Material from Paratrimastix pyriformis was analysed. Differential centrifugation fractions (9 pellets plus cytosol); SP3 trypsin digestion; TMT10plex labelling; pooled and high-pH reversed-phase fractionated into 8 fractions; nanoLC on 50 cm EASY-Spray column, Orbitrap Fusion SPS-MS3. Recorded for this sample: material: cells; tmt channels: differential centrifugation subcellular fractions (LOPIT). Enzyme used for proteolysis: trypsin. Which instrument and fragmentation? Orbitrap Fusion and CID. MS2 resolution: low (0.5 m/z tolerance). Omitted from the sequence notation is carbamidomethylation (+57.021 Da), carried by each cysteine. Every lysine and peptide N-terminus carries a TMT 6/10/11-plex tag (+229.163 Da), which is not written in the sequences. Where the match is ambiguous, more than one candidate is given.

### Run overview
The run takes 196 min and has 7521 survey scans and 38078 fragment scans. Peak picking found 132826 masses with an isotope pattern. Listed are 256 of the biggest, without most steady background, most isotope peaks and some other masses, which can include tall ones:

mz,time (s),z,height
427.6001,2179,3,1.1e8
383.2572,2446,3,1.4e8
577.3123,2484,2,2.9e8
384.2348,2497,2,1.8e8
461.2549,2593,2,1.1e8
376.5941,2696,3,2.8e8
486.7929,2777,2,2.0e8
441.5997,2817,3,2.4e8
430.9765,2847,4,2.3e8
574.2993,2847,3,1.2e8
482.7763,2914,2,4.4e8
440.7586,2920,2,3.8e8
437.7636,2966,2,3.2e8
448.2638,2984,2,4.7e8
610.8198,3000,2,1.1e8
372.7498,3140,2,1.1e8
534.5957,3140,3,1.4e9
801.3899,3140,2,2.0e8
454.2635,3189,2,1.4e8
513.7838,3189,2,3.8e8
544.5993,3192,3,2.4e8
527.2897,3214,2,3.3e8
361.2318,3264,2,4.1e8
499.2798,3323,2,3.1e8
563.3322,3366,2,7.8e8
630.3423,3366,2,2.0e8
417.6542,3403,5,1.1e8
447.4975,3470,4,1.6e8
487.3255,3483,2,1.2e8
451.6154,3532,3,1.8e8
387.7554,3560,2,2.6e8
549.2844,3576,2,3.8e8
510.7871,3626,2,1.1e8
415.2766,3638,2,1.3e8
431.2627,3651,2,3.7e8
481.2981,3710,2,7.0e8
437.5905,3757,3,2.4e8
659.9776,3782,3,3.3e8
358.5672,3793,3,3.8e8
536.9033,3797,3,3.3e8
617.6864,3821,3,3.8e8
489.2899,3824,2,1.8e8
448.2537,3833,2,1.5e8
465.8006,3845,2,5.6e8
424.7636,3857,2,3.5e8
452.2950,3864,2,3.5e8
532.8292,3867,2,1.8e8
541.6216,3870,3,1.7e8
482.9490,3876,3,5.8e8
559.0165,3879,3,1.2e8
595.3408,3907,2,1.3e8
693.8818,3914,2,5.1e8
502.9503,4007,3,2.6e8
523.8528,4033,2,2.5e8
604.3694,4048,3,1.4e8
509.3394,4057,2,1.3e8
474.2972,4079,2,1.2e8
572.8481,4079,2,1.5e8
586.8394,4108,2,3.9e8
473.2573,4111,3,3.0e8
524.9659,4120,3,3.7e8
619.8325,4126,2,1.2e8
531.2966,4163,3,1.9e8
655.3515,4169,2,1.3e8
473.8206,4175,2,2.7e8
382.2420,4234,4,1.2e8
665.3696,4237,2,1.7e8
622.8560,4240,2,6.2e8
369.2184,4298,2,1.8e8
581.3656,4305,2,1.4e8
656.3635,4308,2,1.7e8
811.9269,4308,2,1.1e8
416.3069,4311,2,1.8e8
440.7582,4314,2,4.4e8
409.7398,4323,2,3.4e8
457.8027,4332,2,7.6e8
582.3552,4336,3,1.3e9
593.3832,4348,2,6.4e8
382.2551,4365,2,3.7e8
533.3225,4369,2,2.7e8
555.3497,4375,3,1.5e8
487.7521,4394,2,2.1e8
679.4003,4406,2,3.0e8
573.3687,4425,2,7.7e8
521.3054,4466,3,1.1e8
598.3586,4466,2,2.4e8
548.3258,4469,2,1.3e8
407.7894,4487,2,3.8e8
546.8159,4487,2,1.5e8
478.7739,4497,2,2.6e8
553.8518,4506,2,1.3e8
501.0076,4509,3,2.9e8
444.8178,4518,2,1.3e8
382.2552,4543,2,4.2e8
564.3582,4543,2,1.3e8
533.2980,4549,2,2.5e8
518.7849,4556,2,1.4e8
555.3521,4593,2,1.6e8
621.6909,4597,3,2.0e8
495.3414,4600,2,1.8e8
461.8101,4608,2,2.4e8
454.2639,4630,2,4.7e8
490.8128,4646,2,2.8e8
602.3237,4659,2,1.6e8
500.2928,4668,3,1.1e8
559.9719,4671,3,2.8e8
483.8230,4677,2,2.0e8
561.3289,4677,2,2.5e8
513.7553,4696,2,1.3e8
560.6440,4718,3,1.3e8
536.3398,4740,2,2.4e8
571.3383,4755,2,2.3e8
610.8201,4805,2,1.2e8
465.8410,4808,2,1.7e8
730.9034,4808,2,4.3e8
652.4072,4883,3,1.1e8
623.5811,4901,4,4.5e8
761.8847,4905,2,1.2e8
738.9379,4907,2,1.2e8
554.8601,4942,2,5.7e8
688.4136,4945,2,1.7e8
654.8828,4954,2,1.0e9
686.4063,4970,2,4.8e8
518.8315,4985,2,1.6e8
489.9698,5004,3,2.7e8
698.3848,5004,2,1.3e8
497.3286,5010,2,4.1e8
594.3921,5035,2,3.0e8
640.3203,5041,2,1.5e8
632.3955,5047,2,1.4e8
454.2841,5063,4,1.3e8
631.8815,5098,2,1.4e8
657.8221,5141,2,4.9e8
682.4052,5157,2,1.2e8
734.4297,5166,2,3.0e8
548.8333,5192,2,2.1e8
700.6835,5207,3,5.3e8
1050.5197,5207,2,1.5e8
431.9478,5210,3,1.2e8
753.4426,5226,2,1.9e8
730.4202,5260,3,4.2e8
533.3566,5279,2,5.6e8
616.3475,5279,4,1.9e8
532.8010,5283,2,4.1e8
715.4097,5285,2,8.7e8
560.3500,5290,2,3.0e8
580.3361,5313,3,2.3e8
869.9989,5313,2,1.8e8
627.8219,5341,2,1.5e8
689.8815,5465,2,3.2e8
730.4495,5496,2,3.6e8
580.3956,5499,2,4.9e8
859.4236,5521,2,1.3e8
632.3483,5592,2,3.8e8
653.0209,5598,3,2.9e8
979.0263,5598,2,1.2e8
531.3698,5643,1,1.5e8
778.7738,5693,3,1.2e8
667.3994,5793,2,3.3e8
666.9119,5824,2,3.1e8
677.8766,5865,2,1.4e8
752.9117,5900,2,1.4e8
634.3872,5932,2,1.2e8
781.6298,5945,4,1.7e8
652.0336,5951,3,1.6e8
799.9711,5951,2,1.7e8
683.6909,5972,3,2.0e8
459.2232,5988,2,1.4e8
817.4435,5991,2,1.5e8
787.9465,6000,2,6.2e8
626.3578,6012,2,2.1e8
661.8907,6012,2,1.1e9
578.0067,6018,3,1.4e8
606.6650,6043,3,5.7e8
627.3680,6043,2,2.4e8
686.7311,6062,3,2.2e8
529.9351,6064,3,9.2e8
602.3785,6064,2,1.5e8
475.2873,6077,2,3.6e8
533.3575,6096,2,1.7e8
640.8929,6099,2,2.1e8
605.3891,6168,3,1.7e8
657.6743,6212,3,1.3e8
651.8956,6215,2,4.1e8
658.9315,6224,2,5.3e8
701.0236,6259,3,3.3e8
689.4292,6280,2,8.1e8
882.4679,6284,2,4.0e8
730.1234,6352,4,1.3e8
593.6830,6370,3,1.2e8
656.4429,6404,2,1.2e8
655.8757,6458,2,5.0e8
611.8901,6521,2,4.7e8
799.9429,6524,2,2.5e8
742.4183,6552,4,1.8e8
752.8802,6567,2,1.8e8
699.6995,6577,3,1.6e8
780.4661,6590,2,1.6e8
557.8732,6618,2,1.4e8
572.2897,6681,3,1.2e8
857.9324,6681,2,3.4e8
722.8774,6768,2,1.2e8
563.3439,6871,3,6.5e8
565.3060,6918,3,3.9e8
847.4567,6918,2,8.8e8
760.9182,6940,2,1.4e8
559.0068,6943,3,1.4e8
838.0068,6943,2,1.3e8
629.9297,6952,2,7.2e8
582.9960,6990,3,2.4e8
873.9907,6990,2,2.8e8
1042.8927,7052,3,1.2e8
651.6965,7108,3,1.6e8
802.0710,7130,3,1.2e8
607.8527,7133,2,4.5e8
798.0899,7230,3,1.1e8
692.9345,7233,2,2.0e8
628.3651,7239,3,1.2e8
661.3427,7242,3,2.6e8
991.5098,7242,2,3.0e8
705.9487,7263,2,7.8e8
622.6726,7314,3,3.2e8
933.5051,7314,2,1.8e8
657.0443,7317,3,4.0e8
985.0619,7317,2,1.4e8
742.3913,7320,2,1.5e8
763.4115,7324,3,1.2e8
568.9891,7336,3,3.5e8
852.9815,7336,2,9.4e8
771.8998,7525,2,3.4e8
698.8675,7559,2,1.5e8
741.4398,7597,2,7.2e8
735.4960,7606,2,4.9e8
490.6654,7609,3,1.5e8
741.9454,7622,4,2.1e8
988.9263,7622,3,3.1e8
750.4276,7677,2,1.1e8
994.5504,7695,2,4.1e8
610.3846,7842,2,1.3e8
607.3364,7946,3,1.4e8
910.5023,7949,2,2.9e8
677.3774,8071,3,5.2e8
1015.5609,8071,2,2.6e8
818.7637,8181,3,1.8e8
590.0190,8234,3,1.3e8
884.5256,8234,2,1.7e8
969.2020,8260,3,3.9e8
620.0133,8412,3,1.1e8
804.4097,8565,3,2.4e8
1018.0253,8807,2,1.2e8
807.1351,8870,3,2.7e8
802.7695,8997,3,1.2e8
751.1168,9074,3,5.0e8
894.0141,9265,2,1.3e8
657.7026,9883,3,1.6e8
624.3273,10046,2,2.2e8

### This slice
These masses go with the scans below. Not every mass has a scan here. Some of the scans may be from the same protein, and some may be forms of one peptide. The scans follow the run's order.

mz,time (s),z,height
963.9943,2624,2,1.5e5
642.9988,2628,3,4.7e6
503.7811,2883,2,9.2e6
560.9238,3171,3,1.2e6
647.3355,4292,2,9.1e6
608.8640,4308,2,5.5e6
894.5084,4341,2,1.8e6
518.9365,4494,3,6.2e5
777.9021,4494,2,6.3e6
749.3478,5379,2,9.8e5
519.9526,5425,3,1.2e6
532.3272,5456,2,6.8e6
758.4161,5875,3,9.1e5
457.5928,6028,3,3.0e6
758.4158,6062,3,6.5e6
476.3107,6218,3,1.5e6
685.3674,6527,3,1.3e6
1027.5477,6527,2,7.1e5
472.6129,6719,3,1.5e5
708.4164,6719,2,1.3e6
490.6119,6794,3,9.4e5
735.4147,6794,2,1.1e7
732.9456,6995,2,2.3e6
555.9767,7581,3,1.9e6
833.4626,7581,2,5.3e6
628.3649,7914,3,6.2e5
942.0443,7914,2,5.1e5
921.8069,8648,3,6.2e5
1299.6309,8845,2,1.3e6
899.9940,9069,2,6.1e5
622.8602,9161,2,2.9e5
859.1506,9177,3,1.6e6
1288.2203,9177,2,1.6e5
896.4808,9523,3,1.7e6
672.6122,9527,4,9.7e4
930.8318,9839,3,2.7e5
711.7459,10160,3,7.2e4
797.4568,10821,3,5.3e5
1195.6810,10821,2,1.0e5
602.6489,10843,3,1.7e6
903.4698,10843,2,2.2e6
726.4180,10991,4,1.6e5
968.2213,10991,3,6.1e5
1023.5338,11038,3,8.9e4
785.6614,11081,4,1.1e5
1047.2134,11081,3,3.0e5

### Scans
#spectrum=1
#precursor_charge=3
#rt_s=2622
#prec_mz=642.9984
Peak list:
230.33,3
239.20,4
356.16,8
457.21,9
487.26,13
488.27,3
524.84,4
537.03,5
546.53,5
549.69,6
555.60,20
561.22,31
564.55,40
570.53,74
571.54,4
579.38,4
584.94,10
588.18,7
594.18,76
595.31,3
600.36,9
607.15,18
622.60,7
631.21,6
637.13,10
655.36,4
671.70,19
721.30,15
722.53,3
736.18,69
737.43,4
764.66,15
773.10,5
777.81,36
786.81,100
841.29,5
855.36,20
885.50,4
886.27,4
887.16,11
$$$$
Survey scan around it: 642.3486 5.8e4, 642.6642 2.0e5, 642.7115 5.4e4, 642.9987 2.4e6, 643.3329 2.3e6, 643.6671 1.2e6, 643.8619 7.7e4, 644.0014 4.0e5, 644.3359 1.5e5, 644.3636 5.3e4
Fragment ions:
356.16: y_3
457.21: y_4
537.03: y_7++
721.30: y_11++
487.26: b_2
655.36: b_4
855.36: b_6
607.15: b_7++
671.70: b_8++
736.18: b_9++
786.81: b_10++
570.53: b_11+++
594.18: b_12+++
488.27: b_2 M+1
Candidate sequences:
#1 QEPAAEKEETHAE: almost certain
Protein: Serine/arginine-rich splicing factor 4 (PAPYR_10565, A0ABQ8U5N9)

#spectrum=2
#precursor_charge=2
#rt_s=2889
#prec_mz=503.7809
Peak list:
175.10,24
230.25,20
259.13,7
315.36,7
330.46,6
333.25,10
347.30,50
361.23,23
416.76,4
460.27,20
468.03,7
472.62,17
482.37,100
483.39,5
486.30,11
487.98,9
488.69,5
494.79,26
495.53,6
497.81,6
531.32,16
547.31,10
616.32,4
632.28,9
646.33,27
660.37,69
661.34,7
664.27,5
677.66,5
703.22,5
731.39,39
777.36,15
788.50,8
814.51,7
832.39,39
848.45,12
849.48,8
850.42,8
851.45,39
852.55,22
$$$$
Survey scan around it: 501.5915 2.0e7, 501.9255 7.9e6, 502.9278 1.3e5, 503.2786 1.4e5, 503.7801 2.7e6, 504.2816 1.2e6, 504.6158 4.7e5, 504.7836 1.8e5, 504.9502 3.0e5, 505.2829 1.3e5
Fragment ions:
175.10: y_1
347.30: y_3
547.31: y_5
646.33: y_6
361.23: b_1
460.27: b_2
531.32: b_3
660.37: b_4
731.39: b_5
832.39: b_6
259.13: y_2-NH3
814.51: b_6-H2O
333.25: a_1
494.79: p-H2O++
661.34: b_4 M+1
Candidate sequences:
#1 MVAEATR: highly likely
Protein: Uncharacterized protein (PAPYR_10654, A0ABQ8U5H4)

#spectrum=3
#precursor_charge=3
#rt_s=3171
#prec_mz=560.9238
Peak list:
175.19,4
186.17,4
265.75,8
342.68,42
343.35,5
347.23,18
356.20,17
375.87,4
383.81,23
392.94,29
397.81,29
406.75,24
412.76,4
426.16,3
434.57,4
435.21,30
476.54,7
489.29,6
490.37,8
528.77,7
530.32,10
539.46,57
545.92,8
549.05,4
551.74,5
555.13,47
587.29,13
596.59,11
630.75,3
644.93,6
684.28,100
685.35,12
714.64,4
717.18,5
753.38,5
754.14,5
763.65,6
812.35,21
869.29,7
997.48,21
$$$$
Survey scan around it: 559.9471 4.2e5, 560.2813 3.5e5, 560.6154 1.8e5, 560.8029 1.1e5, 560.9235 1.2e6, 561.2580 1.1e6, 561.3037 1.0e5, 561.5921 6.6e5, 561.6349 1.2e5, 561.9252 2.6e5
Fragment ions: nothing assigned
Candidate sequences: not identified

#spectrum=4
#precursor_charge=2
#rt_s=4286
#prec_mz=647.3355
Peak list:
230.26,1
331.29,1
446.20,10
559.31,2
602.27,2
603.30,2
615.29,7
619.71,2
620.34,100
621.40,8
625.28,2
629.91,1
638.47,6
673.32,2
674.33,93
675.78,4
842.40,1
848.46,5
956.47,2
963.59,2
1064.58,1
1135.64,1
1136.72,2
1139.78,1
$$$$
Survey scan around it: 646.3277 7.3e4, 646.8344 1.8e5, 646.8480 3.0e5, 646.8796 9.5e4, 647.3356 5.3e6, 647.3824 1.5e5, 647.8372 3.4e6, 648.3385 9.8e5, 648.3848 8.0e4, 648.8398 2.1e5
Fragment ions:
620.34: y_5
848.46: y_7
446.20: b_2
559.31: b_3
674.33: b_4
842.40: b_6
956.47: b_7
638.47: p-H2O++
621.40: y_5 M+1
Candidate sequences:
#1 TDIDPANYR: almost certain
Protein: GPI anchored protein (PAPYR_1979, A0ABQ8UQH4)

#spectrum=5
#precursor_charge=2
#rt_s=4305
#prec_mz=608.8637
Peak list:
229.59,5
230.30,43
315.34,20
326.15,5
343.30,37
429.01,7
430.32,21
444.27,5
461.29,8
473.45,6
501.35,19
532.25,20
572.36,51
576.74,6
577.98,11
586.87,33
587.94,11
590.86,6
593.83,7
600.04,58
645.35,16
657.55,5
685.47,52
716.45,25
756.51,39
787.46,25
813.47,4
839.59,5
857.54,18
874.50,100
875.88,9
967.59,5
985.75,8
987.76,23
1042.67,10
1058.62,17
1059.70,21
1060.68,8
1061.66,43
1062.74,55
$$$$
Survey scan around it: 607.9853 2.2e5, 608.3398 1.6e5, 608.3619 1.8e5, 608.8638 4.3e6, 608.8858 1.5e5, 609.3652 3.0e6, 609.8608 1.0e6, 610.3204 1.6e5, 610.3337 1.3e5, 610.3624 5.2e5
Fragment ions:
461.29: y_4
532.25: y_5
645.35: y_6
716.45: y_7
787.46: y_8
874.50: y_9
343.30: b_1
430.32: b_2
501.35: b_3
572.36: b_4
685.47: b_5
756.51: b_6
857.54: b_7
985.75: b_8
1042.67: b_9
444.27: y_4-NH3
839.59: b_7-H2O
967.59: b_8-H2O
315.34: a_1
473.45: a_3
657.55: a_5
600.04: p-H2O++
Candidate sequences:
#1 LSAAIATQGR: almost certain
Protein: DDB1- and CUL4-associated factor 13 (PAPYR_241, A0ABQ8V1Q6)

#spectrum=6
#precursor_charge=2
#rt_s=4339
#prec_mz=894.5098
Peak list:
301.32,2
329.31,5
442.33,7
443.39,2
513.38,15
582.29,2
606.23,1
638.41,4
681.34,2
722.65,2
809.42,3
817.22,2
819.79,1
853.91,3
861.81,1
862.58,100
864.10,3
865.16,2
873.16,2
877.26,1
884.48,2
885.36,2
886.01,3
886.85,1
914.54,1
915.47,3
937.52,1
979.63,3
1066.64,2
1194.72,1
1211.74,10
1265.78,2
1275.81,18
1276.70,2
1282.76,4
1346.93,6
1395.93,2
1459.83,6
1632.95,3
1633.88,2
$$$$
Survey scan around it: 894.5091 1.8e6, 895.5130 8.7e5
Fragment ions:
979.63: y_6
1275.81: y_9
638.41: y_9++
1346.93: y_10
1459.83: y_11
329.31: b_1
442.33: b_2
513.38: b_3
809.42: b_6
937.52: b_7
1066.64: b_8
1194.72: b_9
1265.78: b_10
1395.93: b_11-NH3
301.32: a_1
443.39: b_2 M+1
1276.70: y_9 M+1
Candidate sequences:
#1 VLAPAQQEQAM[+15.9949]K: almost certain
Protein: Uncharacterized protein (PAPYR_10654, A0ABQ8U5H4)

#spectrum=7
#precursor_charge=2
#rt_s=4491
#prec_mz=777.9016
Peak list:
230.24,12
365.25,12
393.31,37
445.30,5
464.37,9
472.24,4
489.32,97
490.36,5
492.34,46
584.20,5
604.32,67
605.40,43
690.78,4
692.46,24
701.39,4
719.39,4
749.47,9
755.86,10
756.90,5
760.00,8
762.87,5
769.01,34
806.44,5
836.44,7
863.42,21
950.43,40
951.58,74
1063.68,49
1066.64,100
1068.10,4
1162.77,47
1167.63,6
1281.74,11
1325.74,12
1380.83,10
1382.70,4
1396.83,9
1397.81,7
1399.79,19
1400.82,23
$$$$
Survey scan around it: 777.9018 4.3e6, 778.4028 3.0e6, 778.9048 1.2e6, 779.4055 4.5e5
Fragment ions:
489.32: y_4
604.32: y_5
719.39: y_6
806.44: y_7
863.42: y_8
950.43: y_9
1063.68: y_10
1162.77: y_11
393.31: b_1
492.34: b_2
692.46: b_4
749.47: b_5
836.44: b_6
951.58: b_7
1066.64: b_8
1167.63: b_9
1281.74: b_10
1380.83: b_11
472.24: y_4-NH3
701.39: y_6-H2O
365.25: a_1
464.37: a_2
769.01: p-H2O++
490.36: y_4 M+1
Candidate sequences:
#1 YVLSGSDDTNVR: almost certain
Protein: DDB1- and CUL4-associated factor 13 (PAPYR_241, A0ABQ8V1Q6)

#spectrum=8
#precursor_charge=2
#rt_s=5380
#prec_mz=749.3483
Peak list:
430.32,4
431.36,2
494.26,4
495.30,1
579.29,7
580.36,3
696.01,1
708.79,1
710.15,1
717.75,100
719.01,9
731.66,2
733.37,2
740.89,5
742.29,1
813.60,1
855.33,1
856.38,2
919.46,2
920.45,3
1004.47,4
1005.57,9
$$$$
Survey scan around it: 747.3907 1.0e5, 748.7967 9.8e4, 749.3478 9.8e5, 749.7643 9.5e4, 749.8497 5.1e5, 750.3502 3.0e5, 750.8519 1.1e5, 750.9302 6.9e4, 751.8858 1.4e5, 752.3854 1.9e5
Fragment ions:
494.26: y_4
919.46: y_7
579.29: b_3
1004.47: b_6
495.30: y_4 M+1
580.36: b_3 M+1
Candidate sequences:
#1 YADYFDTM[+15.9949]AR: highly likely
Protein: GPI anchored protein (PAPYR_1979, A0ABQ8UQH4)

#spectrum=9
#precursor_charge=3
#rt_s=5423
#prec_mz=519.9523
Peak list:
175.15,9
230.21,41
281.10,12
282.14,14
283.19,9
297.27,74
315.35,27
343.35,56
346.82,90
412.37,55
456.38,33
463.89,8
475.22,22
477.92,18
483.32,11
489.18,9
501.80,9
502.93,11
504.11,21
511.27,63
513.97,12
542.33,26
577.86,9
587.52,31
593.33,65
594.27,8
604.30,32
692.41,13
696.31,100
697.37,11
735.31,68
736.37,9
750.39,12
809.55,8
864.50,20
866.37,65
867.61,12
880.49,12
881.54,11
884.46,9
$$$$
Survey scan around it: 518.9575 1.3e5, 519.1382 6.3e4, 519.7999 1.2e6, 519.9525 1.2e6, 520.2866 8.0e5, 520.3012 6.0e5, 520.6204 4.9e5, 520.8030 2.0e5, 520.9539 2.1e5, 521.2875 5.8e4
Fragment ions:
175.15: y_1
475.22: y_4
604.30: y_5
735.31: y_6
866.37: y_7
483.32: y_8++
343.35: b_1
456.38: b_2
593.33: b_3
297.27: b_3++
346.82: b_4++
412.37: b_5++
477.92: b_6++
542.33: b_7++
577.86: b_8++
692.41: b_4 or b_10++
513.97: p-H2O+++
594.27: b_3 M+1
736.37: y_6 M+1
Candidate sequences:
#1 LLHVMMEAQTR: almost certain
Protein: DDB1- and CUL4-associated factor 13 (PAPYR_241, A0ABQ8V1Q6)

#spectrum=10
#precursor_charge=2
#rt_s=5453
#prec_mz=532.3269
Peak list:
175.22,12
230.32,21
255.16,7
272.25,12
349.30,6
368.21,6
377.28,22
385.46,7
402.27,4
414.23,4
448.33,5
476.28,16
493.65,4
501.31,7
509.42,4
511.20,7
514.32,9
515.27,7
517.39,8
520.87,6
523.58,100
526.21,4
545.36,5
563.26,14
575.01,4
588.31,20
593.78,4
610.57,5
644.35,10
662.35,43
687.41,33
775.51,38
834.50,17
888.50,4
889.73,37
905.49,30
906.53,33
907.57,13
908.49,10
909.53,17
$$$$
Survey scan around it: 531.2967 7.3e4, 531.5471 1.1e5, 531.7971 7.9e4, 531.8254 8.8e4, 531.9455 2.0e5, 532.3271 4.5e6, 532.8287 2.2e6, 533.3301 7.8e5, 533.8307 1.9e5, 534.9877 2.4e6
Fragment ions:
175.22: y_1
402.27: y_3
501.31: y_4
588.31: y_5
687.41: y_6
377.28: b_1
476.28: b_2
563.26: b_3
662.35: b_4
775.51: b_5
545.36: b_3-H2O
644.35: b_4-H2O
349.30: a_1
448.33: a_2
523.58: p-H2O++
Candidate sequences:
#1 FVSVLNR: almost certain
Protein: GPI anchored protein (PAPYR_1979, A0ABQ8UQH4)

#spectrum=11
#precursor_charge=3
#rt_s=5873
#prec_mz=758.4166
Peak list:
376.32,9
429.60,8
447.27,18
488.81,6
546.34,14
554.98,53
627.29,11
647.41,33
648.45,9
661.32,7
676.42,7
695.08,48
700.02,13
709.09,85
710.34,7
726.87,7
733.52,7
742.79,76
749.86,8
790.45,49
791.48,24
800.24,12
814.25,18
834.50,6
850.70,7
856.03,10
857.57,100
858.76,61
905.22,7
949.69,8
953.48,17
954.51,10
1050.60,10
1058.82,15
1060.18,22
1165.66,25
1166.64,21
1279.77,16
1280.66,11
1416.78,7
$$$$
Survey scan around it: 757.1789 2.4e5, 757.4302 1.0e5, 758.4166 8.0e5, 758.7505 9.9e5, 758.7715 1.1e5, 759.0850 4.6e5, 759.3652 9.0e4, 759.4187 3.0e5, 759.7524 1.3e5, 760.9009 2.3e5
Fragment ions:
376.32: y_1
447.27: y_2
546.34: y_3
647.41: y_4
857.57: y_6
429.60: y_6++
554.98: y_9++
661.32: y_11++
742.79: y_12++
800.24: y_13++
790.45: b_5
953.48: b_6
1050.60: b_7
1165.66: b_8
1279.77: b_10
1416.78: b_11
709.09: b_11++
814.25: b_13++
733.52: y_12-H2O++
700.02: b_11-H2O++
905.22: b_15-H2O++
648.45: y_4 M+1
791.48: b_5 M+1
858.76: y_6 M+1
954.51: b_6 M+1
1166.64: b_8 M+1
1280.66: b_10 M+1
Candidate sequences:
#1 FQAVDYPN[+0.9840]GGHPITVAK: almost certain
Protein: GPI anchored protein (PAPYR_1979, A0ABQ8UQH4)

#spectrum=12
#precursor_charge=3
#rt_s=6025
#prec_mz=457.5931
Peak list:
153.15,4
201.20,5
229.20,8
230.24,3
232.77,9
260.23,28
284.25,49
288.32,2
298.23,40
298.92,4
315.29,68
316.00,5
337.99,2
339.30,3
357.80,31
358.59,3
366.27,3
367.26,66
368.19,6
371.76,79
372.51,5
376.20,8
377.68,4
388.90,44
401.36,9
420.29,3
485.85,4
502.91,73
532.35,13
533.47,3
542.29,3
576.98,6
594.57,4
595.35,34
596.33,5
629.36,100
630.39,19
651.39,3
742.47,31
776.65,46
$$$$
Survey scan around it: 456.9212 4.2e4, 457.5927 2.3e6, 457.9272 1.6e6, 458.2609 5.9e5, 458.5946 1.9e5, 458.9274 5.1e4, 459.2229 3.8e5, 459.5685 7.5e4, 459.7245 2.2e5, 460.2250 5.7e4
Fragment ions:
288.32: y_2
401.36: y_3
201.20: y_3++
532.35: y_4
629.36: y_5
315.29: y_5++
388.90: y_6++
502.91: y_8++
367.26: b_1
232.77: b_2++
595.35: b_3
298.23: b_3++
742.47: b_4
371.76: b_4++
420.29: b_5++
485.85: b_6++
542.29: b_7++
339.30: a_1
368.19: b_1 M+1
533.47: y_4 M+1
596.33: b_3 M+1
630.39: y_5 M+1
Candidate sequences:
#1 HPMFPMLLR: almost certain
Protein: Uncharacterized protein (PAPYR_10654, A0ABQ8U5H4)

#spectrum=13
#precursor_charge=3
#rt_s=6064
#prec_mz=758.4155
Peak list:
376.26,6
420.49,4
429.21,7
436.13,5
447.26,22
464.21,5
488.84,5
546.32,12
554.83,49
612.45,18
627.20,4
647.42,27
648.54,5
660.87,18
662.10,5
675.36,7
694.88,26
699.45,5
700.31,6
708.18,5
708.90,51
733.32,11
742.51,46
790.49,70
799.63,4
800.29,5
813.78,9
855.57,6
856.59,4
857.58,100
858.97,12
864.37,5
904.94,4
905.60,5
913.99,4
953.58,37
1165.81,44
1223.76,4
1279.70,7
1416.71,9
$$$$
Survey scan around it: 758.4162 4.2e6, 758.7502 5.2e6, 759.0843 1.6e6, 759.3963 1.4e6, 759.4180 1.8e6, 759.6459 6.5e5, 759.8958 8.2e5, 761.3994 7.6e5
The same precursor as scan 11, but 3 min later. Shared peaks include that scan's y_2, y_3, y_4, y_6, y_9++, y_11++, y_12++ and y_13++.
Fragment ions:
376.26: y_1
447.26: y_2
546.32: y_3
647.42: y_4
857.58: y_6
554.83: y_9++
1223.76: y_10
612.45: y_10++
660.87: y_11++
742.51: y_12++
800.29: y_13++
675.36: b_4
790.49: b_5
953.58: b_6
1165.81: b_8
1279.70: b_10
1416.71: b_11
708.90: b_11++
813.78: b_13++
864.37: b_14++
913.99: b_15++
733.32: y_12-H2O++
855.57: b_14-H2O++
904.94: b_15-H2O++
648.54: y_4 M+1
Candidate sequences:
#1 FQAVDYPN[+0.9840]GGHPITVAK: almost certain
Protein: GPI anchored protein (PAPYR_1979, A0ABQ8UQH4)

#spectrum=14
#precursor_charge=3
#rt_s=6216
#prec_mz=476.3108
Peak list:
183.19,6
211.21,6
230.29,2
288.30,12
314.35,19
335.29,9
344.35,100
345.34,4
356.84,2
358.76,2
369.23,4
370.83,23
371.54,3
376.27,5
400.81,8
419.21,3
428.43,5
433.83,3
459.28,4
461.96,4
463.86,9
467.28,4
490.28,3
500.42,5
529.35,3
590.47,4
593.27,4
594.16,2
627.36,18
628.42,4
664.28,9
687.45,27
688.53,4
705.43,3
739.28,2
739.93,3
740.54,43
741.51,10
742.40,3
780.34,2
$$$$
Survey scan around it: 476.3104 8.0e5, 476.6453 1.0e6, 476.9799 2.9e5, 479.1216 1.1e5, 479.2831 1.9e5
Fragment ions:
376.27: y_1
590.47: y_3
687.45: y_4
344.35: y_4++
400.81: y_5++
490.28: b_2
627.36: b_3
314.35: b_3++
740.54: b_4
370.83: b_4++
419.21: b_5++
459.28: y_2-H2O
335.29: y_4-H2O++
628.42: b_3 M+1
688.53: y_4 M+1
741.51: b_4 M+1
Candidate sequences:
#1 FLHIPITK: highly likely
Protein: Proteasome activator Blm10 middle HEAT repeats region domain-containing protein (PAPYR_5484, A0ABQ8UKH7)

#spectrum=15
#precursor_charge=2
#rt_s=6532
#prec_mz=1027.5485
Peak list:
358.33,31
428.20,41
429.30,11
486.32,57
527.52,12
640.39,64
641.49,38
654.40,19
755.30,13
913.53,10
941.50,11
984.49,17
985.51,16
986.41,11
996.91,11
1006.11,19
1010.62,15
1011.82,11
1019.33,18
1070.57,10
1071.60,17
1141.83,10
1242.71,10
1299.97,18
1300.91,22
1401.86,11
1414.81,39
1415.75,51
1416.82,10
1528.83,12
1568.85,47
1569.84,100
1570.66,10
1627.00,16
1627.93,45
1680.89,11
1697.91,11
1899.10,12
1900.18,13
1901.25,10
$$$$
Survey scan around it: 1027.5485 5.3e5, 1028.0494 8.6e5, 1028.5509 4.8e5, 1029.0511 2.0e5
Fragment ions:
428.20: y_4
527.52: y_5
640.39: y_6
913.53: y_9
984.49: y_10
1568.85: y_15
358.33: b_1
486.32: b_2
654.40: b_4
941.50: b_6
1070.57: b_7
1141.83: b_8
1242.71: b_9
1414.81: b_11
1627.00: b_13
755.30: y_7 or b_5
1299.97: y_12 or b_10
429.30: y_4 M+1
Candidate sequences:
#1 QQPATWEATGDLVPVGR: almost certain
Protein: sn-1-specific diacylglycerol lipase (PAPYR_246, A0ABQ8V050)

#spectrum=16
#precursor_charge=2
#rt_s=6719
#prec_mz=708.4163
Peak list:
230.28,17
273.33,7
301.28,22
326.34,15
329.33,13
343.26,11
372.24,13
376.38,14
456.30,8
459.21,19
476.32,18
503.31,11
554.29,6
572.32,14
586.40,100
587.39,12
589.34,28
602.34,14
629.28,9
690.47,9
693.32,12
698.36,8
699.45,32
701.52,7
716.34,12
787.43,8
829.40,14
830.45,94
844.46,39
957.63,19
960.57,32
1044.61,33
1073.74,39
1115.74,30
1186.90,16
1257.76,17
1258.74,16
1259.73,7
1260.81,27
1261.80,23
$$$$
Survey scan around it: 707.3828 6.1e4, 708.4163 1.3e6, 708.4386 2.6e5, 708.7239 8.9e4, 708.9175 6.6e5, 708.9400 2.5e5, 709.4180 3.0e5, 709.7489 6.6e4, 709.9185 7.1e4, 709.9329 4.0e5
Fragment ions:
343.26: y_3
456.30: y_4
787.43: y_7
844.46: y_8
957.63: y_9
1044.61: y_10
1115.74: y_11
301.28: b_1
372.24: b_2
459.21: b_3
572.32: b_4
629.28: b_5
716.34: b_6
829.40: b_7
960.57: b_8
1073.74: b_9
326.34: y_3-NH3
554.29: b_4-H2O
698.36: b_6-H2O
273.33: a_1
699.45: p-H2O++
Candidate sequences:
#1 AASLGSLMLPAR: almost certain
Protein: Uncharacterized protein (PAPYR_10654, A0ABQ8U5H4)

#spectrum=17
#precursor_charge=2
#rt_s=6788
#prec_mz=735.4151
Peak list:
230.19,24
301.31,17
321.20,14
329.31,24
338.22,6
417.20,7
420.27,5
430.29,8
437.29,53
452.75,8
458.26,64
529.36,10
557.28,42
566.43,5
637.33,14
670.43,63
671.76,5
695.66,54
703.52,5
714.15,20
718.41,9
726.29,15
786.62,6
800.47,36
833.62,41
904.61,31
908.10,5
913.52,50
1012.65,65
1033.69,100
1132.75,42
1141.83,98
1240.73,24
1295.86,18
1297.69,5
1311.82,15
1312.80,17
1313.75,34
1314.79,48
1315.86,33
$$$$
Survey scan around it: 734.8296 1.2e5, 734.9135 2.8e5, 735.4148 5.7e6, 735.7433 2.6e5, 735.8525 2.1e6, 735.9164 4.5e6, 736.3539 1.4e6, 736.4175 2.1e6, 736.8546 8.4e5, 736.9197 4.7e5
Fragment ions:
338.22: y_2
437.29: y_3
566.43: y_4
637.33: y_5
800.47: y_6
913.52: y_7
1012.65: y_8
1141.83: y_9
329.31: b_1
458.26: b_2
557.28: b_3
670.43: b_4
833.62: b_5
904.61: b_6
1033.69: b_7
1132.75: b_8
1295.86: b_9
321.20: y_2-NH3
420.27: y_3-NH3
301.31: a_1
430.29: a_2
529.36: a_3
726.29: p-H2O++
Candidate sequences:
#1 VEVIYAEVYR: almost certain
Protein: Serine/arginine-rich splicing factor 4 (PAPYR_10565, A0ABQ8U5N9)

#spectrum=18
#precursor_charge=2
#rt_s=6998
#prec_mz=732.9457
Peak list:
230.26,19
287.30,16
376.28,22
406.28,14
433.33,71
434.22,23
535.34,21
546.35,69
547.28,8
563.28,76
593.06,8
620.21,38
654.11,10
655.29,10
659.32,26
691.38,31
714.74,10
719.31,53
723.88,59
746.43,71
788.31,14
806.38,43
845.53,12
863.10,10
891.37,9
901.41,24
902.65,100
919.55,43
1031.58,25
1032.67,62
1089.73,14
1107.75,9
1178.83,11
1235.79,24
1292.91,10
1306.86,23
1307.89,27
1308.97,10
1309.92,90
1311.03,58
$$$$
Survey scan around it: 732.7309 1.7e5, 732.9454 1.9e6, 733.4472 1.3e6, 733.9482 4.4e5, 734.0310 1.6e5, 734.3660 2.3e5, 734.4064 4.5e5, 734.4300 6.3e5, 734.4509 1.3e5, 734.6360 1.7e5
Fragment ions:
376.28: y_1
433.33: y_2
546.35: y_3
659.32: y_4
746.43: y_5
845.53: y_6
902.65: y_7
1031.58: y_8
1178.83: y_9
287.30: b_1
563.28: b_3
620.21: b_4
719.31: b_5
806.38: b_6
919.55: b_7
1032.67: b_8
1089.73: b_9
788.31: b_6-H2O
901.41: b_7-H2O
406.28: a_2
535.34: a_3
723.88: p-H2O++
547.28: y_3 M+1
Candidate sequences:
#1 GFEGVSILGK: almost certain
Protein: Uncharacterized protein (PAPYR_10654, A0ABQ8U5H4)

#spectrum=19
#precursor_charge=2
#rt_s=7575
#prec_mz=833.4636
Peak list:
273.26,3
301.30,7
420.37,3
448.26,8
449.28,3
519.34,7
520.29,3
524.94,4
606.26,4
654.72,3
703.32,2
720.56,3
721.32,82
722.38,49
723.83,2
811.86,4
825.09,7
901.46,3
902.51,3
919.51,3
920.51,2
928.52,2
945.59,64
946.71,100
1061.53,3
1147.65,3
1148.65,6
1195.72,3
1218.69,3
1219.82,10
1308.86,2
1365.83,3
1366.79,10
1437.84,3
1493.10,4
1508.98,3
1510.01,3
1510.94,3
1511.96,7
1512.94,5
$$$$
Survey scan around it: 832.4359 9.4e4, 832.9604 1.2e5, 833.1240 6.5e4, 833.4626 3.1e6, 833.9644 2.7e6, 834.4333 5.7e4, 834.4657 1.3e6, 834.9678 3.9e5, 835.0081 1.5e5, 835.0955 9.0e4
Fragment ions:
945.59: y_8
1147.65: y_10
1218.69: y_11
1365.83: y_12
301.30: b_1
448.26: b_2
519.34: b_3
606.26: b_4
721.32: b_5
919.51: b_7
928.52: y_8-NH3
703.32: b_5-H2O
901.46: b_7-H2O
273.26: a_1
420.37: a_2
449.28: b_2 M+1
520.29: b_3 M+1
722.38: b_5 M+1
Candidate sequences:
#1 AFASDPTFQLLAR: almost certain
Protein: DDB1- and CUL4-associated factor 13 (PAPYR_241, A0ABQ8V1Q6)

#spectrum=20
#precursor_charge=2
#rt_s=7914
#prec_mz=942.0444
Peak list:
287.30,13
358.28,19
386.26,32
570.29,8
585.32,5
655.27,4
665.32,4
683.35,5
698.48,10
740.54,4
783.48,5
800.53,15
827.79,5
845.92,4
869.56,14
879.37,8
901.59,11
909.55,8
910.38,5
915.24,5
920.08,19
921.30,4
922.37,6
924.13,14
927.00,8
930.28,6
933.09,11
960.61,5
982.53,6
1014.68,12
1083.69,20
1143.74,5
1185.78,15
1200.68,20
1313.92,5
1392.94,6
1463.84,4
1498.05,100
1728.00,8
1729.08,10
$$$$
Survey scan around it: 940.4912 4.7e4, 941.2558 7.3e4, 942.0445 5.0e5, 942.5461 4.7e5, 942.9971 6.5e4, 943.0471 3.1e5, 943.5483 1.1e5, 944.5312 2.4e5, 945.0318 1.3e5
Fragment ions:
800.53: y_8
901.59: y_9
1014.68: y_10
1143.74: y_11
1200.68: y_12
1313.92: y_13
1498.05: y_15
287.30: b_1
386.26: b_2
570.29: b_4
683.35: b_5
740.54: b_6
869.56: b_7
982.53: b_8
1083.69: b_9
1392.94: b_12
1463.84: b_13
783.48: y_8-NH3
358.28: a_2
933.09: p-H2O++
Candidate sequences:
#1 GVPSLGELTPVLASTGR: almost certain
Protein: Uncharacterized protein (PAPYR_10654, A0ABQ8U5H4)

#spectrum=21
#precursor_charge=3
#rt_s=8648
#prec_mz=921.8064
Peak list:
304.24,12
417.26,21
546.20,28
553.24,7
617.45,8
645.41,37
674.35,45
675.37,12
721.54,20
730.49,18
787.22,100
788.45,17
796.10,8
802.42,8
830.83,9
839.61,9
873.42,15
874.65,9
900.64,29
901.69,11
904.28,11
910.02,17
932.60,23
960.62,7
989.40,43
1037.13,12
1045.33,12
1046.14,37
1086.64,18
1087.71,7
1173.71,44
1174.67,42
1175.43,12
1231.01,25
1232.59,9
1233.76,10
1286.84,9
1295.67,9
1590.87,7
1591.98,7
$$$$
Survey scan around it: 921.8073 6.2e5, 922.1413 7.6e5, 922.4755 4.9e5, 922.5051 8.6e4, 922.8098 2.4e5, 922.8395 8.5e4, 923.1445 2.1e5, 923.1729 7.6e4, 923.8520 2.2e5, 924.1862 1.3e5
Fragment ions:
304.24: y_2
417.26: y_3
546.20: y_4
674.35: y_5
900.64: y_7
1086.64: y_9
1173.71: y_10
1286.84: y_11
1046.14: y_20++
802.42: b_5
873.42: b_6
960.62: b_7
553.24: b_9++
1232.59: b_10
1590.87: b_14
796.10: b_14++
839.61: b_15++
989.40: b_18++
1231.01: b_22++
730.49: b_13-H2O++
645.41: b_11++ or a_4
787.22: y_6 or b_14-H2O++
830.83: y_15++ or b_15-H2O++
932.60: b_17++ or a_7
675.37: y_5 M+1
901.69: y_7 M+1
1087.71: y_9 M+1
1591.98: b_14 M+1
Candidate sequences:
#1 LAQMEASGSQGSTISDALLQEIER: almost certain
Protein: Kinesin-like protein (PAPYR_5627, A0ABQ8UHD6)

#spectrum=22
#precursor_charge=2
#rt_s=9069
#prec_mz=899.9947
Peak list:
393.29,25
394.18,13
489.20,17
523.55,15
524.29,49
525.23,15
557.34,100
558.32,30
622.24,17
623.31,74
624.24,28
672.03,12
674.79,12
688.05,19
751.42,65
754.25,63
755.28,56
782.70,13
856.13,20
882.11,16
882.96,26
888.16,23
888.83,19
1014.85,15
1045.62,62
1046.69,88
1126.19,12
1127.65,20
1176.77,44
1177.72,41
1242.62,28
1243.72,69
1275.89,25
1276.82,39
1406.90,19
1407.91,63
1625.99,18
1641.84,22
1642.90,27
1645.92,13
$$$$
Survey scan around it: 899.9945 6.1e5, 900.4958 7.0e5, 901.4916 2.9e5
Fragment ions:
557.34: y_5
1045.62: y_9
523.55: y_9++
1176.77: y_10
1275.89: y_11
1406.90: y_12
393.29: b_1
524.29: b_2
623.31: b_3
754.25: b_4
1127.65: b_7
1242.62: b_8
525.23: b_2 M+1
558.32: y_5 M+1
624.24: b_3 M+1
1177.72: y_10 M+1
Candidate sequences:
#1 YMVMPYLDVAIVR: almost certain
Protein: GPI anchored protein (PAPYR_1979, A0ABQ8UQH4)

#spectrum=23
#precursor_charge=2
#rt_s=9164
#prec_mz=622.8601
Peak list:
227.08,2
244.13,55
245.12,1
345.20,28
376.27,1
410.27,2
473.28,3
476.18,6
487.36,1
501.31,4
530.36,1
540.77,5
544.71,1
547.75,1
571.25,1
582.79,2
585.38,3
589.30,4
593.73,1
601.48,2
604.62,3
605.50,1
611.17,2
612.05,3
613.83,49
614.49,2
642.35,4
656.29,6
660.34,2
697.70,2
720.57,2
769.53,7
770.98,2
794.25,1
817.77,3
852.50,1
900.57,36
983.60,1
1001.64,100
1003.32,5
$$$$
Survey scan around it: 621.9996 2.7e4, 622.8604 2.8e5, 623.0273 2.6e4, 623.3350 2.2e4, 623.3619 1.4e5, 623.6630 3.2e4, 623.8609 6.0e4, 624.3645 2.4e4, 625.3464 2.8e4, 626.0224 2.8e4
Fragment ions:
244.13: y_2
345.20: y_3
476.18: y_4
589.30: y_5
585.38: b_3
656.29: b_4
769.53: b_5
900.57: b_6
1001.64: b_7
642.35: y_6-H2O
983.60: b_7-H2O
613.83: p-H2O++
Candidate sequences:
#1 ELLALMTPQ: almost certain
Protein: Small RNA degrading nuclease 5 (PAPYR_9414, A0ABQ8U8G2)

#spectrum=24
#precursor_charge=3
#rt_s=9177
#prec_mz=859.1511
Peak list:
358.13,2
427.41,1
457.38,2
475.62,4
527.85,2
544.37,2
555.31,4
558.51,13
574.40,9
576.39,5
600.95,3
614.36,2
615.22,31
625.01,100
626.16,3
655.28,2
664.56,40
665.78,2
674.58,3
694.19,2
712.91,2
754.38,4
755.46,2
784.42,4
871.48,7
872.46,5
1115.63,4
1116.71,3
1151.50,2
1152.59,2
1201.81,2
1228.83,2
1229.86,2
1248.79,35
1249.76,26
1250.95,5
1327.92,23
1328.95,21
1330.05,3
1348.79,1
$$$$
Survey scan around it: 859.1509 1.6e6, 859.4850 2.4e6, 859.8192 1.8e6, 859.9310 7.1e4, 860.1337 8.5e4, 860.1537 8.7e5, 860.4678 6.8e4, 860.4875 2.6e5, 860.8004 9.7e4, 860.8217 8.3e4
Fragment ions:
555.31: y_5
527.85: y_10++
576.39: y_11++
1248.79: y_12
625.01: y_12++
674.58: y_13++
574.40: b_4
784.42: b_6
871.48: b_7
1115.63: b_9
558.51: b_9++
1228.83: b_10
615.22: b_10++
1327.92: b_11
664.56: b_11++
712.91: b_12++
872.46: b_7 M+1
1116.71: b_9 M+1
1249.76: y_12 M+1
1328.95: b_11 M+1
Candidate sequences:
#1 SGSLPLSPFIVPPPASEDPIAVR: highly likely
Protein: Uncharacterized protein (PAPYR_10654, A0ABQ8U5H4)

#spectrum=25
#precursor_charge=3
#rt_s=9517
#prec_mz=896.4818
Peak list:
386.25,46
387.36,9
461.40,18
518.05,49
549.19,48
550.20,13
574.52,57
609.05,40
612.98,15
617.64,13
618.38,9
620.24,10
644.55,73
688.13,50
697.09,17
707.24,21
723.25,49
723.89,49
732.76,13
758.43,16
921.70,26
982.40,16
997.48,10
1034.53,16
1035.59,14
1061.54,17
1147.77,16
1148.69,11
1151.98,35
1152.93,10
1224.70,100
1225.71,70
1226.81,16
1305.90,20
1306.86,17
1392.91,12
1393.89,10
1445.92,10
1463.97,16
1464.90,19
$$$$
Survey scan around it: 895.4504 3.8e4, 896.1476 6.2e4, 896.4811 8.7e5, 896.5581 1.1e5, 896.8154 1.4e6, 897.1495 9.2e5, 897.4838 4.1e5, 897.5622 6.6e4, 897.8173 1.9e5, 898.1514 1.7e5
Fragment ions:
386.25: y_3
549.19: y_4
620.24: y_5
707.24: y_6
1224.70: y_11
612.98: y_11++
758.43: b_5
921.70: b_6
461.40: b_6++
1147.77: b_8
574.52: b_8++
1305.90: b_10
1392.91: b_11
697.09: b_11++
1463.97: b_12
732.76: b_12++
1151.98: b_20++
688.13: b_11-H2O++
1445.92: b_12-H2O
982.40: b_17-H2O++
1034.53: b_7 or b_18++
387.36: y_3 M+1
550.20: y_4 M+1
1148.69: b_8 M+1
1225.71: y_11 M+1
1306.86: b_10 M+1
1393.89: b_11 M+1
Candidate sequences:
#1 TTNVLYLLSASAPSFSVSAYPNR: almost certain
Protein: Uncharacterized protein (PAPYR_10654, A0ABQ8U5H4)

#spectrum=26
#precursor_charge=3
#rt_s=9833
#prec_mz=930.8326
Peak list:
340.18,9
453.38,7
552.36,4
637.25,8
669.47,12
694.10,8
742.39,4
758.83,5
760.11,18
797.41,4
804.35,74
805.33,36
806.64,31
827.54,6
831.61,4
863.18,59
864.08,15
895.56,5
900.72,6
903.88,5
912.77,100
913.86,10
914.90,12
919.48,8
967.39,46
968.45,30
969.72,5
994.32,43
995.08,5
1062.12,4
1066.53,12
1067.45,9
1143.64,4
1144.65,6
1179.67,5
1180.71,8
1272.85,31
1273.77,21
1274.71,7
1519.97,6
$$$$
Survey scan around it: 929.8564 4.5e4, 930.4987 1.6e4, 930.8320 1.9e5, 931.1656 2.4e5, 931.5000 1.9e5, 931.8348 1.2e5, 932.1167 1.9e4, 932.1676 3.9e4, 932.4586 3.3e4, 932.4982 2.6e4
Fragment ions:
804.35: y_7
967.39: y_8
1066.53: y_9
1179.67: y_10
760.11: y_13++
669.47: b_4
895.56: b_6
1143.64: b_8
1272.85: b_9
742.39: b_11++
806.64: b_12++
863.18: b_13++
912.77: b_14++
994.32: b_15++
797.41: b_12-H2O++
805.33: y_7 M+1
968.45: y_8 M+1
1067.45: y_9 M+1
1273.77: b_9 M+1
Candidate sequences:
#1 LVLNPETFEPLEIVYPSTESQR: highly likely
Protein: Uncharacterized protein (PAPYR_10654, A0ABQ8U5H4)

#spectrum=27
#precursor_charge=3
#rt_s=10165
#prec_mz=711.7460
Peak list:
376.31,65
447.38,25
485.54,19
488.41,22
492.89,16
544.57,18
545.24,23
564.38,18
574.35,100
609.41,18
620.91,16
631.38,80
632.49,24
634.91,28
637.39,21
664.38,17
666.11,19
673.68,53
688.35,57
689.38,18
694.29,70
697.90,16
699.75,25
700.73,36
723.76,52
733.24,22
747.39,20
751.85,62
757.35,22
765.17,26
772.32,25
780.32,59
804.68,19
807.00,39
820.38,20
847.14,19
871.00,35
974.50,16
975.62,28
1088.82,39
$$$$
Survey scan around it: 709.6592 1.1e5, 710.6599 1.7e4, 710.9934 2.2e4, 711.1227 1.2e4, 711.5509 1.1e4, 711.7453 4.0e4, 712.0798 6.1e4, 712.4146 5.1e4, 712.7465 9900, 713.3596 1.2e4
Fragment ions:
376.31: y_1
574.35: y_3
631.38: y_4
688.35: y_5
700.73: y_11++
871.00: y_14++
975.62: b_6
609.41: b_8++
673.68: b_9++
723.76: b_10++
751.85: b_11++
780.32: b_12++
488.41: b_2-H2O or b_6++
632.49: y_4 M+1
689.38: y_5 M+1
Candidate sequences:
#1 YLLDQLLEEVGGPTK: almost certain
Protein: Ubiquitin carboxyl-terminal hydrolase 44 (PAPYR_4999, A0ABQ8UIZ4)

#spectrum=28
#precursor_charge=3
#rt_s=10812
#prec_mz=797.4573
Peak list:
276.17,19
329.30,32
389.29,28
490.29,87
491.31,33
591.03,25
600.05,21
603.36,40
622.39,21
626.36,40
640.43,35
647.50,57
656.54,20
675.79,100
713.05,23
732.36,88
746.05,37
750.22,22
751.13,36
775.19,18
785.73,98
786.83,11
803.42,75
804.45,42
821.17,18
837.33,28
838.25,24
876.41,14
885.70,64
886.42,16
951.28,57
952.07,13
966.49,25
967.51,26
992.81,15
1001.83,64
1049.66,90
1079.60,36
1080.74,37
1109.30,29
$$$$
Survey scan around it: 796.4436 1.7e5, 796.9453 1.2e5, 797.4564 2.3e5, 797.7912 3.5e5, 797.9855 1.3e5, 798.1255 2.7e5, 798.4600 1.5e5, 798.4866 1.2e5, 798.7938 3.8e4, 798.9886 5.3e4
Fragment ions:
276.17: y_2
389.29: y_3
490.29: y_4
603.36: y_5
837.33: y_7
966.49: y_8
1079.60: y_9
746.05: y_14++
876.41: y_16++
329.30: b_1
803.42: b_5
600.05: b_10++
656.54: b_11++
713.05: b_12++
821.17: b_14++
951.28: b_16++
1001.83: b_17++
622.39: b_4-H2O
591.03: b_10-H2O++
647.50: b_11-H2O++
885.70: b_15-H2O++
992.81: b_17-H2O++
640.43: b_4 or y_11++
491.31: y_4 M+1
804.45: b_5 M+1
Candidate sequences:
#1 VPLTYPPGGSILESFLTITR: almost certain
Protein: Small RNA degrading nuclease 5 (PAPYR_9414, A0ABQ8U8G2)

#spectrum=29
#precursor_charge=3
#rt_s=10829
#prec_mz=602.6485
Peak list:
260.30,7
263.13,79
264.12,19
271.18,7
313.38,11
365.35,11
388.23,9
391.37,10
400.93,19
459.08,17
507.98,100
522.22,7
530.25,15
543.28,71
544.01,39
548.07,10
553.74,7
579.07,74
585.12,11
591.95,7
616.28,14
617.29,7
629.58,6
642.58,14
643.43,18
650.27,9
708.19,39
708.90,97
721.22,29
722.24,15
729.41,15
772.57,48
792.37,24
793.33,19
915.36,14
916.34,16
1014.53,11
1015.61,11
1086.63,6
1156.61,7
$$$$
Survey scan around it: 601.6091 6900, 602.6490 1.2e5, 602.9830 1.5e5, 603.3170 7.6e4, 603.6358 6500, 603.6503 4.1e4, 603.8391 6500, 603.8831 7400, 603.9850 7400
Fragment ions:
263.13: y_2
522.22: y_4
650.27: y_5
721.22: y_6
792.37: y_7
388.23: b_2
616.28: b_4
729.41: b_5
365.35: b_5++
400.93: b_6++
915.36: b_7
1014.53: b_8
507.98: b_8++
543.28: b_9++
1156.61: b_10
579.07: b_10++
708.19: b_12++
772.57: b_13++
617.29: b_4 M+1
722.24: y_6 M+1
Candidate sequences:
#1 SADLLADVAAQMQPF: almost certain
Protein: Uncharacterized protein (PAPYR_10654, A0ABQ8U5H4)

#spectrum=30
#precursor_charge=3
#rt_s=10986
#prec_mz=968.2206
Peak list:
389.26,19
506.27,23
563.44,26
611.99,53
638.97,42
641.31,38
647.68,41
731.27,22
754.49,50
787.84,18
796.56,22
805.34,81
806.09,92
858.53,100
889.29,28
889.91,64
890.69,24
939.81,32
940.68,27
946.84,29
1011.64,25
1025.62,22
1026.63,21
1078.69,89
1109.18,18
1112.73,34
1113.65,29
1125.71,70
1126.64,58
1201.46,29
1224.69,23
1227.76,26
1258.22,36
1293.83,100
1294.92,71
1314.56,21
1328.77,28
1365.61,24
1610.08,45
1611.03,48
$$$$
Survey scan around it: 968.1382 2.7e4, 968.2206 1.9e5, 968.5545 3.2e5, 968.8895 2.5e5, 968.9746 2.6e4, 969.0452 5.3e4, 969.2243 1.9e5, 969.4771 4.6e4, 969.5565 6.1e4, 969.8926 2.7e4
Fragment ions:
389.26: y_3
1025.62: y_9
1112.73: y_10
1227.76: y_11
1328.77: y_12
1610.08: y_15
805.34: y_15++
889.91: y_17++
946.84: y_18++
754.49: b_6
1011.64: b_9
506.27: b_9++
1125.71: b_10
563.44: b_10++
611.99: b_11++
1293.83: b_12
731.27: b_14++
787.84: b_15++
939.81: b_18++
1109.18: b_21++
1201.46: b_23++
1314.56: b_25++
796.56: y_15-H2O++
1113.65: y_10 M+1
1126.64: b_10 M+1
1294.92: b_12 M+1
1611.03: y_15 M+1
Candidate sequences:
#1 GVAALIGEANPAPALTDSPLEALLLTR: highly likely
Protein: Small RNA degrading nuclease 5 (PAPYR_9414, A0ABQ8U8G2)

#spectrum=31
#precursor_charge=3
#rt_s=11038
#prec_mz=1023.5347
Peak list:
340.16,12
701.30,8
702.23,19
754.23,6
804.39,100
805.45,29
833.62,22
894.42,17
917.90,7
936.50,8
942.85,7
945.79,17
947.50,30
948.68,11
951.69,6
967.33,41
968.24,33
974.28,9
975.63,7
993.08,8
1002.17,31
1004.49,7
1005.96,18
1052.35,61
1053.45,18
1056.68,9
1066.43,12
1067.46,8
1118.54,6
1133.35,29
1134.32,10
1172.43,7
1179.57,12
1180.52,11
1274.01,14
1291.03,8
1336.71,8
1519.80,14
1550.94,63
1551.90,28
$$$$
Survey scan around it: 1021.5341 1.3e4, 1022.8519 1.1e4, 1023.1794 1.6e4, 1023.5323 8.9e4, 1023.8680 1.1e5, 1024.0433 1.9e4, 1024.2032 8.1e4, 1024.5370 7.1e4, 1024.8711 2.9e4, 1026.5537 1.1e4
Compared with scan 26, this peptide measures about 278.11 Da heavier. The peaks in common include scan 26's y_7, y_8, y_9 and y_10. Shifted by that mass, divided by the ion's charge: that scan's b_4 to 947.50 (b_6 here), b_9 to 1550.94 (b_11 here), b_12++ to 945.79 (b_14++ here), b_13++ to 1002.17 (b_15++ here), b_15++ to 1133.35 (b_17++ here).
Fragment ions:
804.39: y_7
967.33: y_8
1066.43: y_9
1179.57: y_10
1118.54: y_19++
833.62: b_5
947.50: b_6
1550.94: b_11
945.79: b_14++
1002.17: b_15++
1133.35: b_17++
936.50: b_14-H2O++
993.08: b_15-H2O++
1172.43: b_18-H2O++
805.45: y_7 M+1
1067.46: y_9 M+1
1180.52: y_10 M+1
1551.90: b_11 M+1
Candidate sequences:
#1 MFLVLNPETFEPLEIVYPSTESQR: highly likely
Protein: Uncharacterized protein (PAPYR_10654, A0ABQ8U5H4)

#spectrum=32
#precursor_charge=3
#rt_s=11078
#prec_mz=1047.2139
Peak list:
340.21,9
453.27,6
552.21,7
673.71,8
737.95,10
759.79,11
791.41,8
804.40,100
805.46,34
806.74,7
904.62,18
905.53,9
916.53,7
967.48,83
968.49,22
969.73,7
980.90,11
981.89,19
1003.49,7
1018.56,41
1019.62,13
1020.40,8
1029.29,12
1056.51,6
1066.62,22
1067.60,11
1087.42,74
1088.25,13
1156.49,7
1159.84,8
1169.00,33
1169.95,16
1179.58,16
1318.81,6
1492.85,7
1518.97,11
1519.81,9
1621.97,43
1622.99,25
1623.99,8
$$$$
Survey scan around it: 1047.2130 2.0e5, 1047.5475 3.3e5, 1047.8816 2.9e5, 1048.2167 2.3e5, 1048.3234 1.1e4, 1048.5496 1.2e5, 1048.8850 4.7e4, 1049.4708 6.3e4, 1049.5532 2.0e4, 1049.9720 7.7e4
Against scan 31, this peptide measures about 71.04 Da heavier. The peaks in common include scan 31's y_7, y_8, y_9 and y_10. Shifted by that mass, divided by the ion's charge: that scan's b_5 to 904.62 (b_6 here), b_6 to 1018.56 (b_7 here), b_11 to 1621.97 (b_12 here), b_14++ to 980.90 (b_15++ here), b_17++ to 1169.00 (b_18++ here).
Fragment ions:
804.40: y_7
967.48: y_8
1066.62: y_9
1179.58: y_10
1518.97: y_13
759.79: y_13++
791.41: b_5
904.62: b_6
1018.56: b_7
673.71: b_10++
1492.85: b_11
1621.97: b_12
916.53: b_14++
980.90: b_15++
1087.42: b_17++
1169.00: b_18++
1159.84: b_18-H2O++
805.46: y_7 M+1
905.53: b_6 M+1
968.49: y_8 M+1
1019.62: b_7 M+1
1067.60: y_9 M+1
1519.81: y_13 M+1
1622.99: b_12 M+1
Candidate sequences:
#1 AMFLVLNPETFEPLEIVYPSTESQR: highly likely
Protein: Uncharacterized protein (PAPYR_10654, A0ABQ8U5H4)

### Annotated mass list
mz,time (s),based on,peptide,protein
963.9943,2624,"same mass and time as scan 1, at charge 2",QEPAAEKEETHAE,Serine/arginine-rich splicing factor 4 (A0ABQ8U5N9)
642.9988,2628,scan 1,QEPAAEKEETHAE,Serine/arginine-rich splicing factor 4 (A0ABQ8U5N9)
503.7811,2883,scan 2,MVAEATR,Uncharacterized protein (A0ABQ8U5H4)
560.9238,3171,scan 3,no label,-
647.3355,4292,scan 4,TDIDPANYR,GPI anchored protein (A0ABQ8UQH4)
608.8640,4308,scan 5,LSAAIATQGR,DDB1- and CUL4-associated factor 13 (A0ABQ8V1Q6)
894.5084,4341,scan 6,VLAPAQQEQAM[+15.9949]K,Uncharacterized protein (A0ABQ8U5H4)
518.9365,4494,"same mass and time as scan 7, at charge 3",YVLSGSDDTNVR,DDB1- and CUL4-associated factor 13 (A0ABQ8V1Q6)
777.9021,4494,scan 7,YVLSGSDDTNVR,DDB1- and CUL4-associated factor 13 (A0ABQ8V1Q6)
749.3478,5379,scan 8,YADYFDTM[+15.9949]AR,GPI anchored protein (A0ABQ8UQH4)
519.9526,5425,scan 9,LLHVMMEAQTR,DDB1- and CUL4-associated factor 13 (A0ABQ8V1Q6)
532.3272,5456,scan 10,FVSVLNR,GPI anchored protein (A0ABQ8UQH4)
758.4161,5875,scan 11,FQAVDYPN[+0.9840]GGHPITVAK,GPI anchored protein (A0ABQ8UQH4)
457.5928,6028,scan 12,HPMFPMLLR,Uncharacterized protein (A0ABQ8U5H4)
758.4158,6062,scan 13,FQAVDYPN[+0.9840]GGHPITVAK,GPI anchored protein (A0ABQ8UQH4)
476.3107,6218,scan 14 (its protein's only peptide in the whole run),FLHIPITK,Proteasome activator Blm10 middle HEAT repeats region domain-containing protein (A0ABQ8UKH7) (rests on one peptide)
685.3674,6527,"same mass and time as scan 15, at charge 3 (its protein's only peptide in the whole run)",QQPATWEATGDLVPVGR,sn-1-specific diacylglycerol lipase (A0ABQ8V050) (rests on one peptide)
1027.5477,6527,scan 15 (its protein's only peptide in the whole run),QQPATWEATGDLVPVGR,sn-1-specific diacylglycerol lipase (A0ABQ8V050) (rests on one peptide)
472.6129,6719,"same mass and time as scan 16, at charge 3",AASLGSLMLPAR,Uncharacterized protein (A0ABQ8U5H4)
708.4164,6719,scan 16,AASLGSLMLPAR,Uncharacterized protein (A0ABQ8U5H4)
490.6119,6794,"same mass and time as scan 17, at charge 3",VEVIYAEVYR,Serine/arginine-rich splicing factor 4 (A0ABQ8U5N9)
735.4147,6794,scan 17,VEVIYAEVYR,Serine/arginine-rich splicing factor 4 (A0ABQ8U5N9)
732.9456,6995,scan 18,GFEGVSILGK,Uncharacterized protein (A0ABQ8U5H4)
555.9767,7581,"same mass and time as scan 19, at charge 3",AFASDPTFQLLAR,DDB1- and CUL4-associated factor 13 (A0ABQ8V1Q6)
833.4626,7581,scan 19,AFASDPTFQLLAR,DDB1- and CUL4-associated factor 13 (A0ABQ8V1Q6)
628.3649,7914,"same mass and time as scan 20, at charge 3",GVPSLGELTPVLASTGR,Uncharacterized protein (A0ABQ8U5H4)
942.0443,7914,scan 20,GVPSLGELTPVLASTGR,Uncharacterized protein (A0ABQ8U5H4)
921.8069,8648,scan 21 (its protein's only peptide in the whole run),LAQMEASGSQGSTISDALLQEIER,Kinesin-like protein (A0ABQ8UHD6) (rests on one peptide)
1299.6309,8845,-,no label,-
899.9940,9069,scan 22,YMVMPYLDVAIVR,GPI anchored protein (A0ABQ8UQH4)
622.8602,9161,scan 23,ELLALMTPQ,Small RNA degrading nuclease 5 (A0ABQ8U8G2)
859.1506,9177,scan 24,SGSLPLSPFIVPPPASEDPIAVR,Uncharacterized protein (A0ABQ8U5H4)
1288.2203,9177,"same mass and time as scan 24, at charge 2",SGSLPLSPFIVPPPASEDPIAVR,Uncharacterized protein (A0ABQ8U5H4)
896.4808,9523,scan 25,TTNVLYLLSASAPSFSVSAYPNR,Uncharacterized protein (A0ABQ8U5H4)
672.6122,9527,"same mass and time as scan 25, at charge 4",TTNVLYLLSASAPSFSVSAYPNR,Uncharacterized protein (A0ABQ8U5H4)
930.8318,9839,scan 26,LVLNPETFEPLEIVYPSTESQR,Uncharacterized protein (A0ABQ8U5H4)
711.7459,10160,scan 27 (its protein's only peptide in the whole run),YLLDQLLEEVGGPTK,Ubiquitin carboxyl-terminal hydrolase 44 (A0ABQ8UIZ4) (rests on one peptide)
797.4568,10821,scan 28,VPLTYPPGGSILESFLTITR,Small RNA degrading nuclease 5 (A0ABQ8U8G2)
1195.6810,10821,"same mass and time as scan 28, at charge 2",VPLTYPPGGSILESFLTITR,Small RNA degrading nuclease 5 (A0ABQ8U8G2)
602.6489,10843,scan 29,SADLLADVAAQMQPF,Uncharacterized protein (A0ABQ8U5H4)
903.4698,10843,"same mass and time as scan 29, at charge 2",SADLLADVAAQMQPF,Uncharacterized protein (A0ABQ8U5H4)
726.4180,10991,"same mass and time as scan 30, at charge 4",GVAALIGEANPAPALTDSPLEALLLTR,Small RNA degrading nuclease 5 (A0ABQ8U8G2)
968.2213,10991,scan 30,GVAALIGEANPAPALTDSPLEALLLTR,Small RNA degrading nuclease 5 (A0ABQ8U8G2)
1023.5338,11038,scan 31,MFLVLNPETFEPLEIVYPSTESQR,Uncharacterized protein (A0ABQ8U5H4)
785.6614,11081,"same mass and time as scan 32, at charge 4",AMFLVLNPETFEPLEIVYPSTESQR,Uncharacterized protein (A0ABQ8U5H4)
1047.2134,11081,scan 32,AMFLVLNPETFEPLEIVYPSTESQR,Uncharacterized protein (A0ABQ8U5H4)

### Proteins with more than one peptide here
- Scans 1 and 17: 2 peptides of Serine/arginine-rich splicing factor 4 (PAPYR_10565, A0ABQ8U5N9). These scans cover residues 117-126 and 335-347 of its 347 residues.
- Scans 2, 6, 12, 16, 18, 20, 24, 25, 26, 29, 31 and 32: 12 peptides of Uncharacterized protein (PAPYR_10654, A0ABQ8U5H4). These scans cover residues 135-146, 218-241, 294-303, 350-374, 575-597, 599-621, 643-654, 956-964 and 973-987 of its 2111 residues.
- Scans 4, 8, 10, 11, 13 and 22: 5 peptides of GPI anchored protein (PAPYR_1979, A0ABQ8UQH4). These scans cover residues 235-244, 269-277, 320-336, 348-360 and 521-527 of its 2619 residues.
- Scans 5, 7, 9 and 19: 4 peptides of DDB1- and CUL4-associated factor 13 (PAPYR_241, A0ABQ8V1Q6). These scans cover residues 162-171, 489-500, 504-516 and 556-566 of its 595 residues.
- Scans 23, 28 and 30: 3 peptides of Small RNA degrading nuclease 5 (PAPYR_9414, A0ABQ8U8G2). These scans cover residues 70-89, 109-135 and 392-400 of its 640 residues.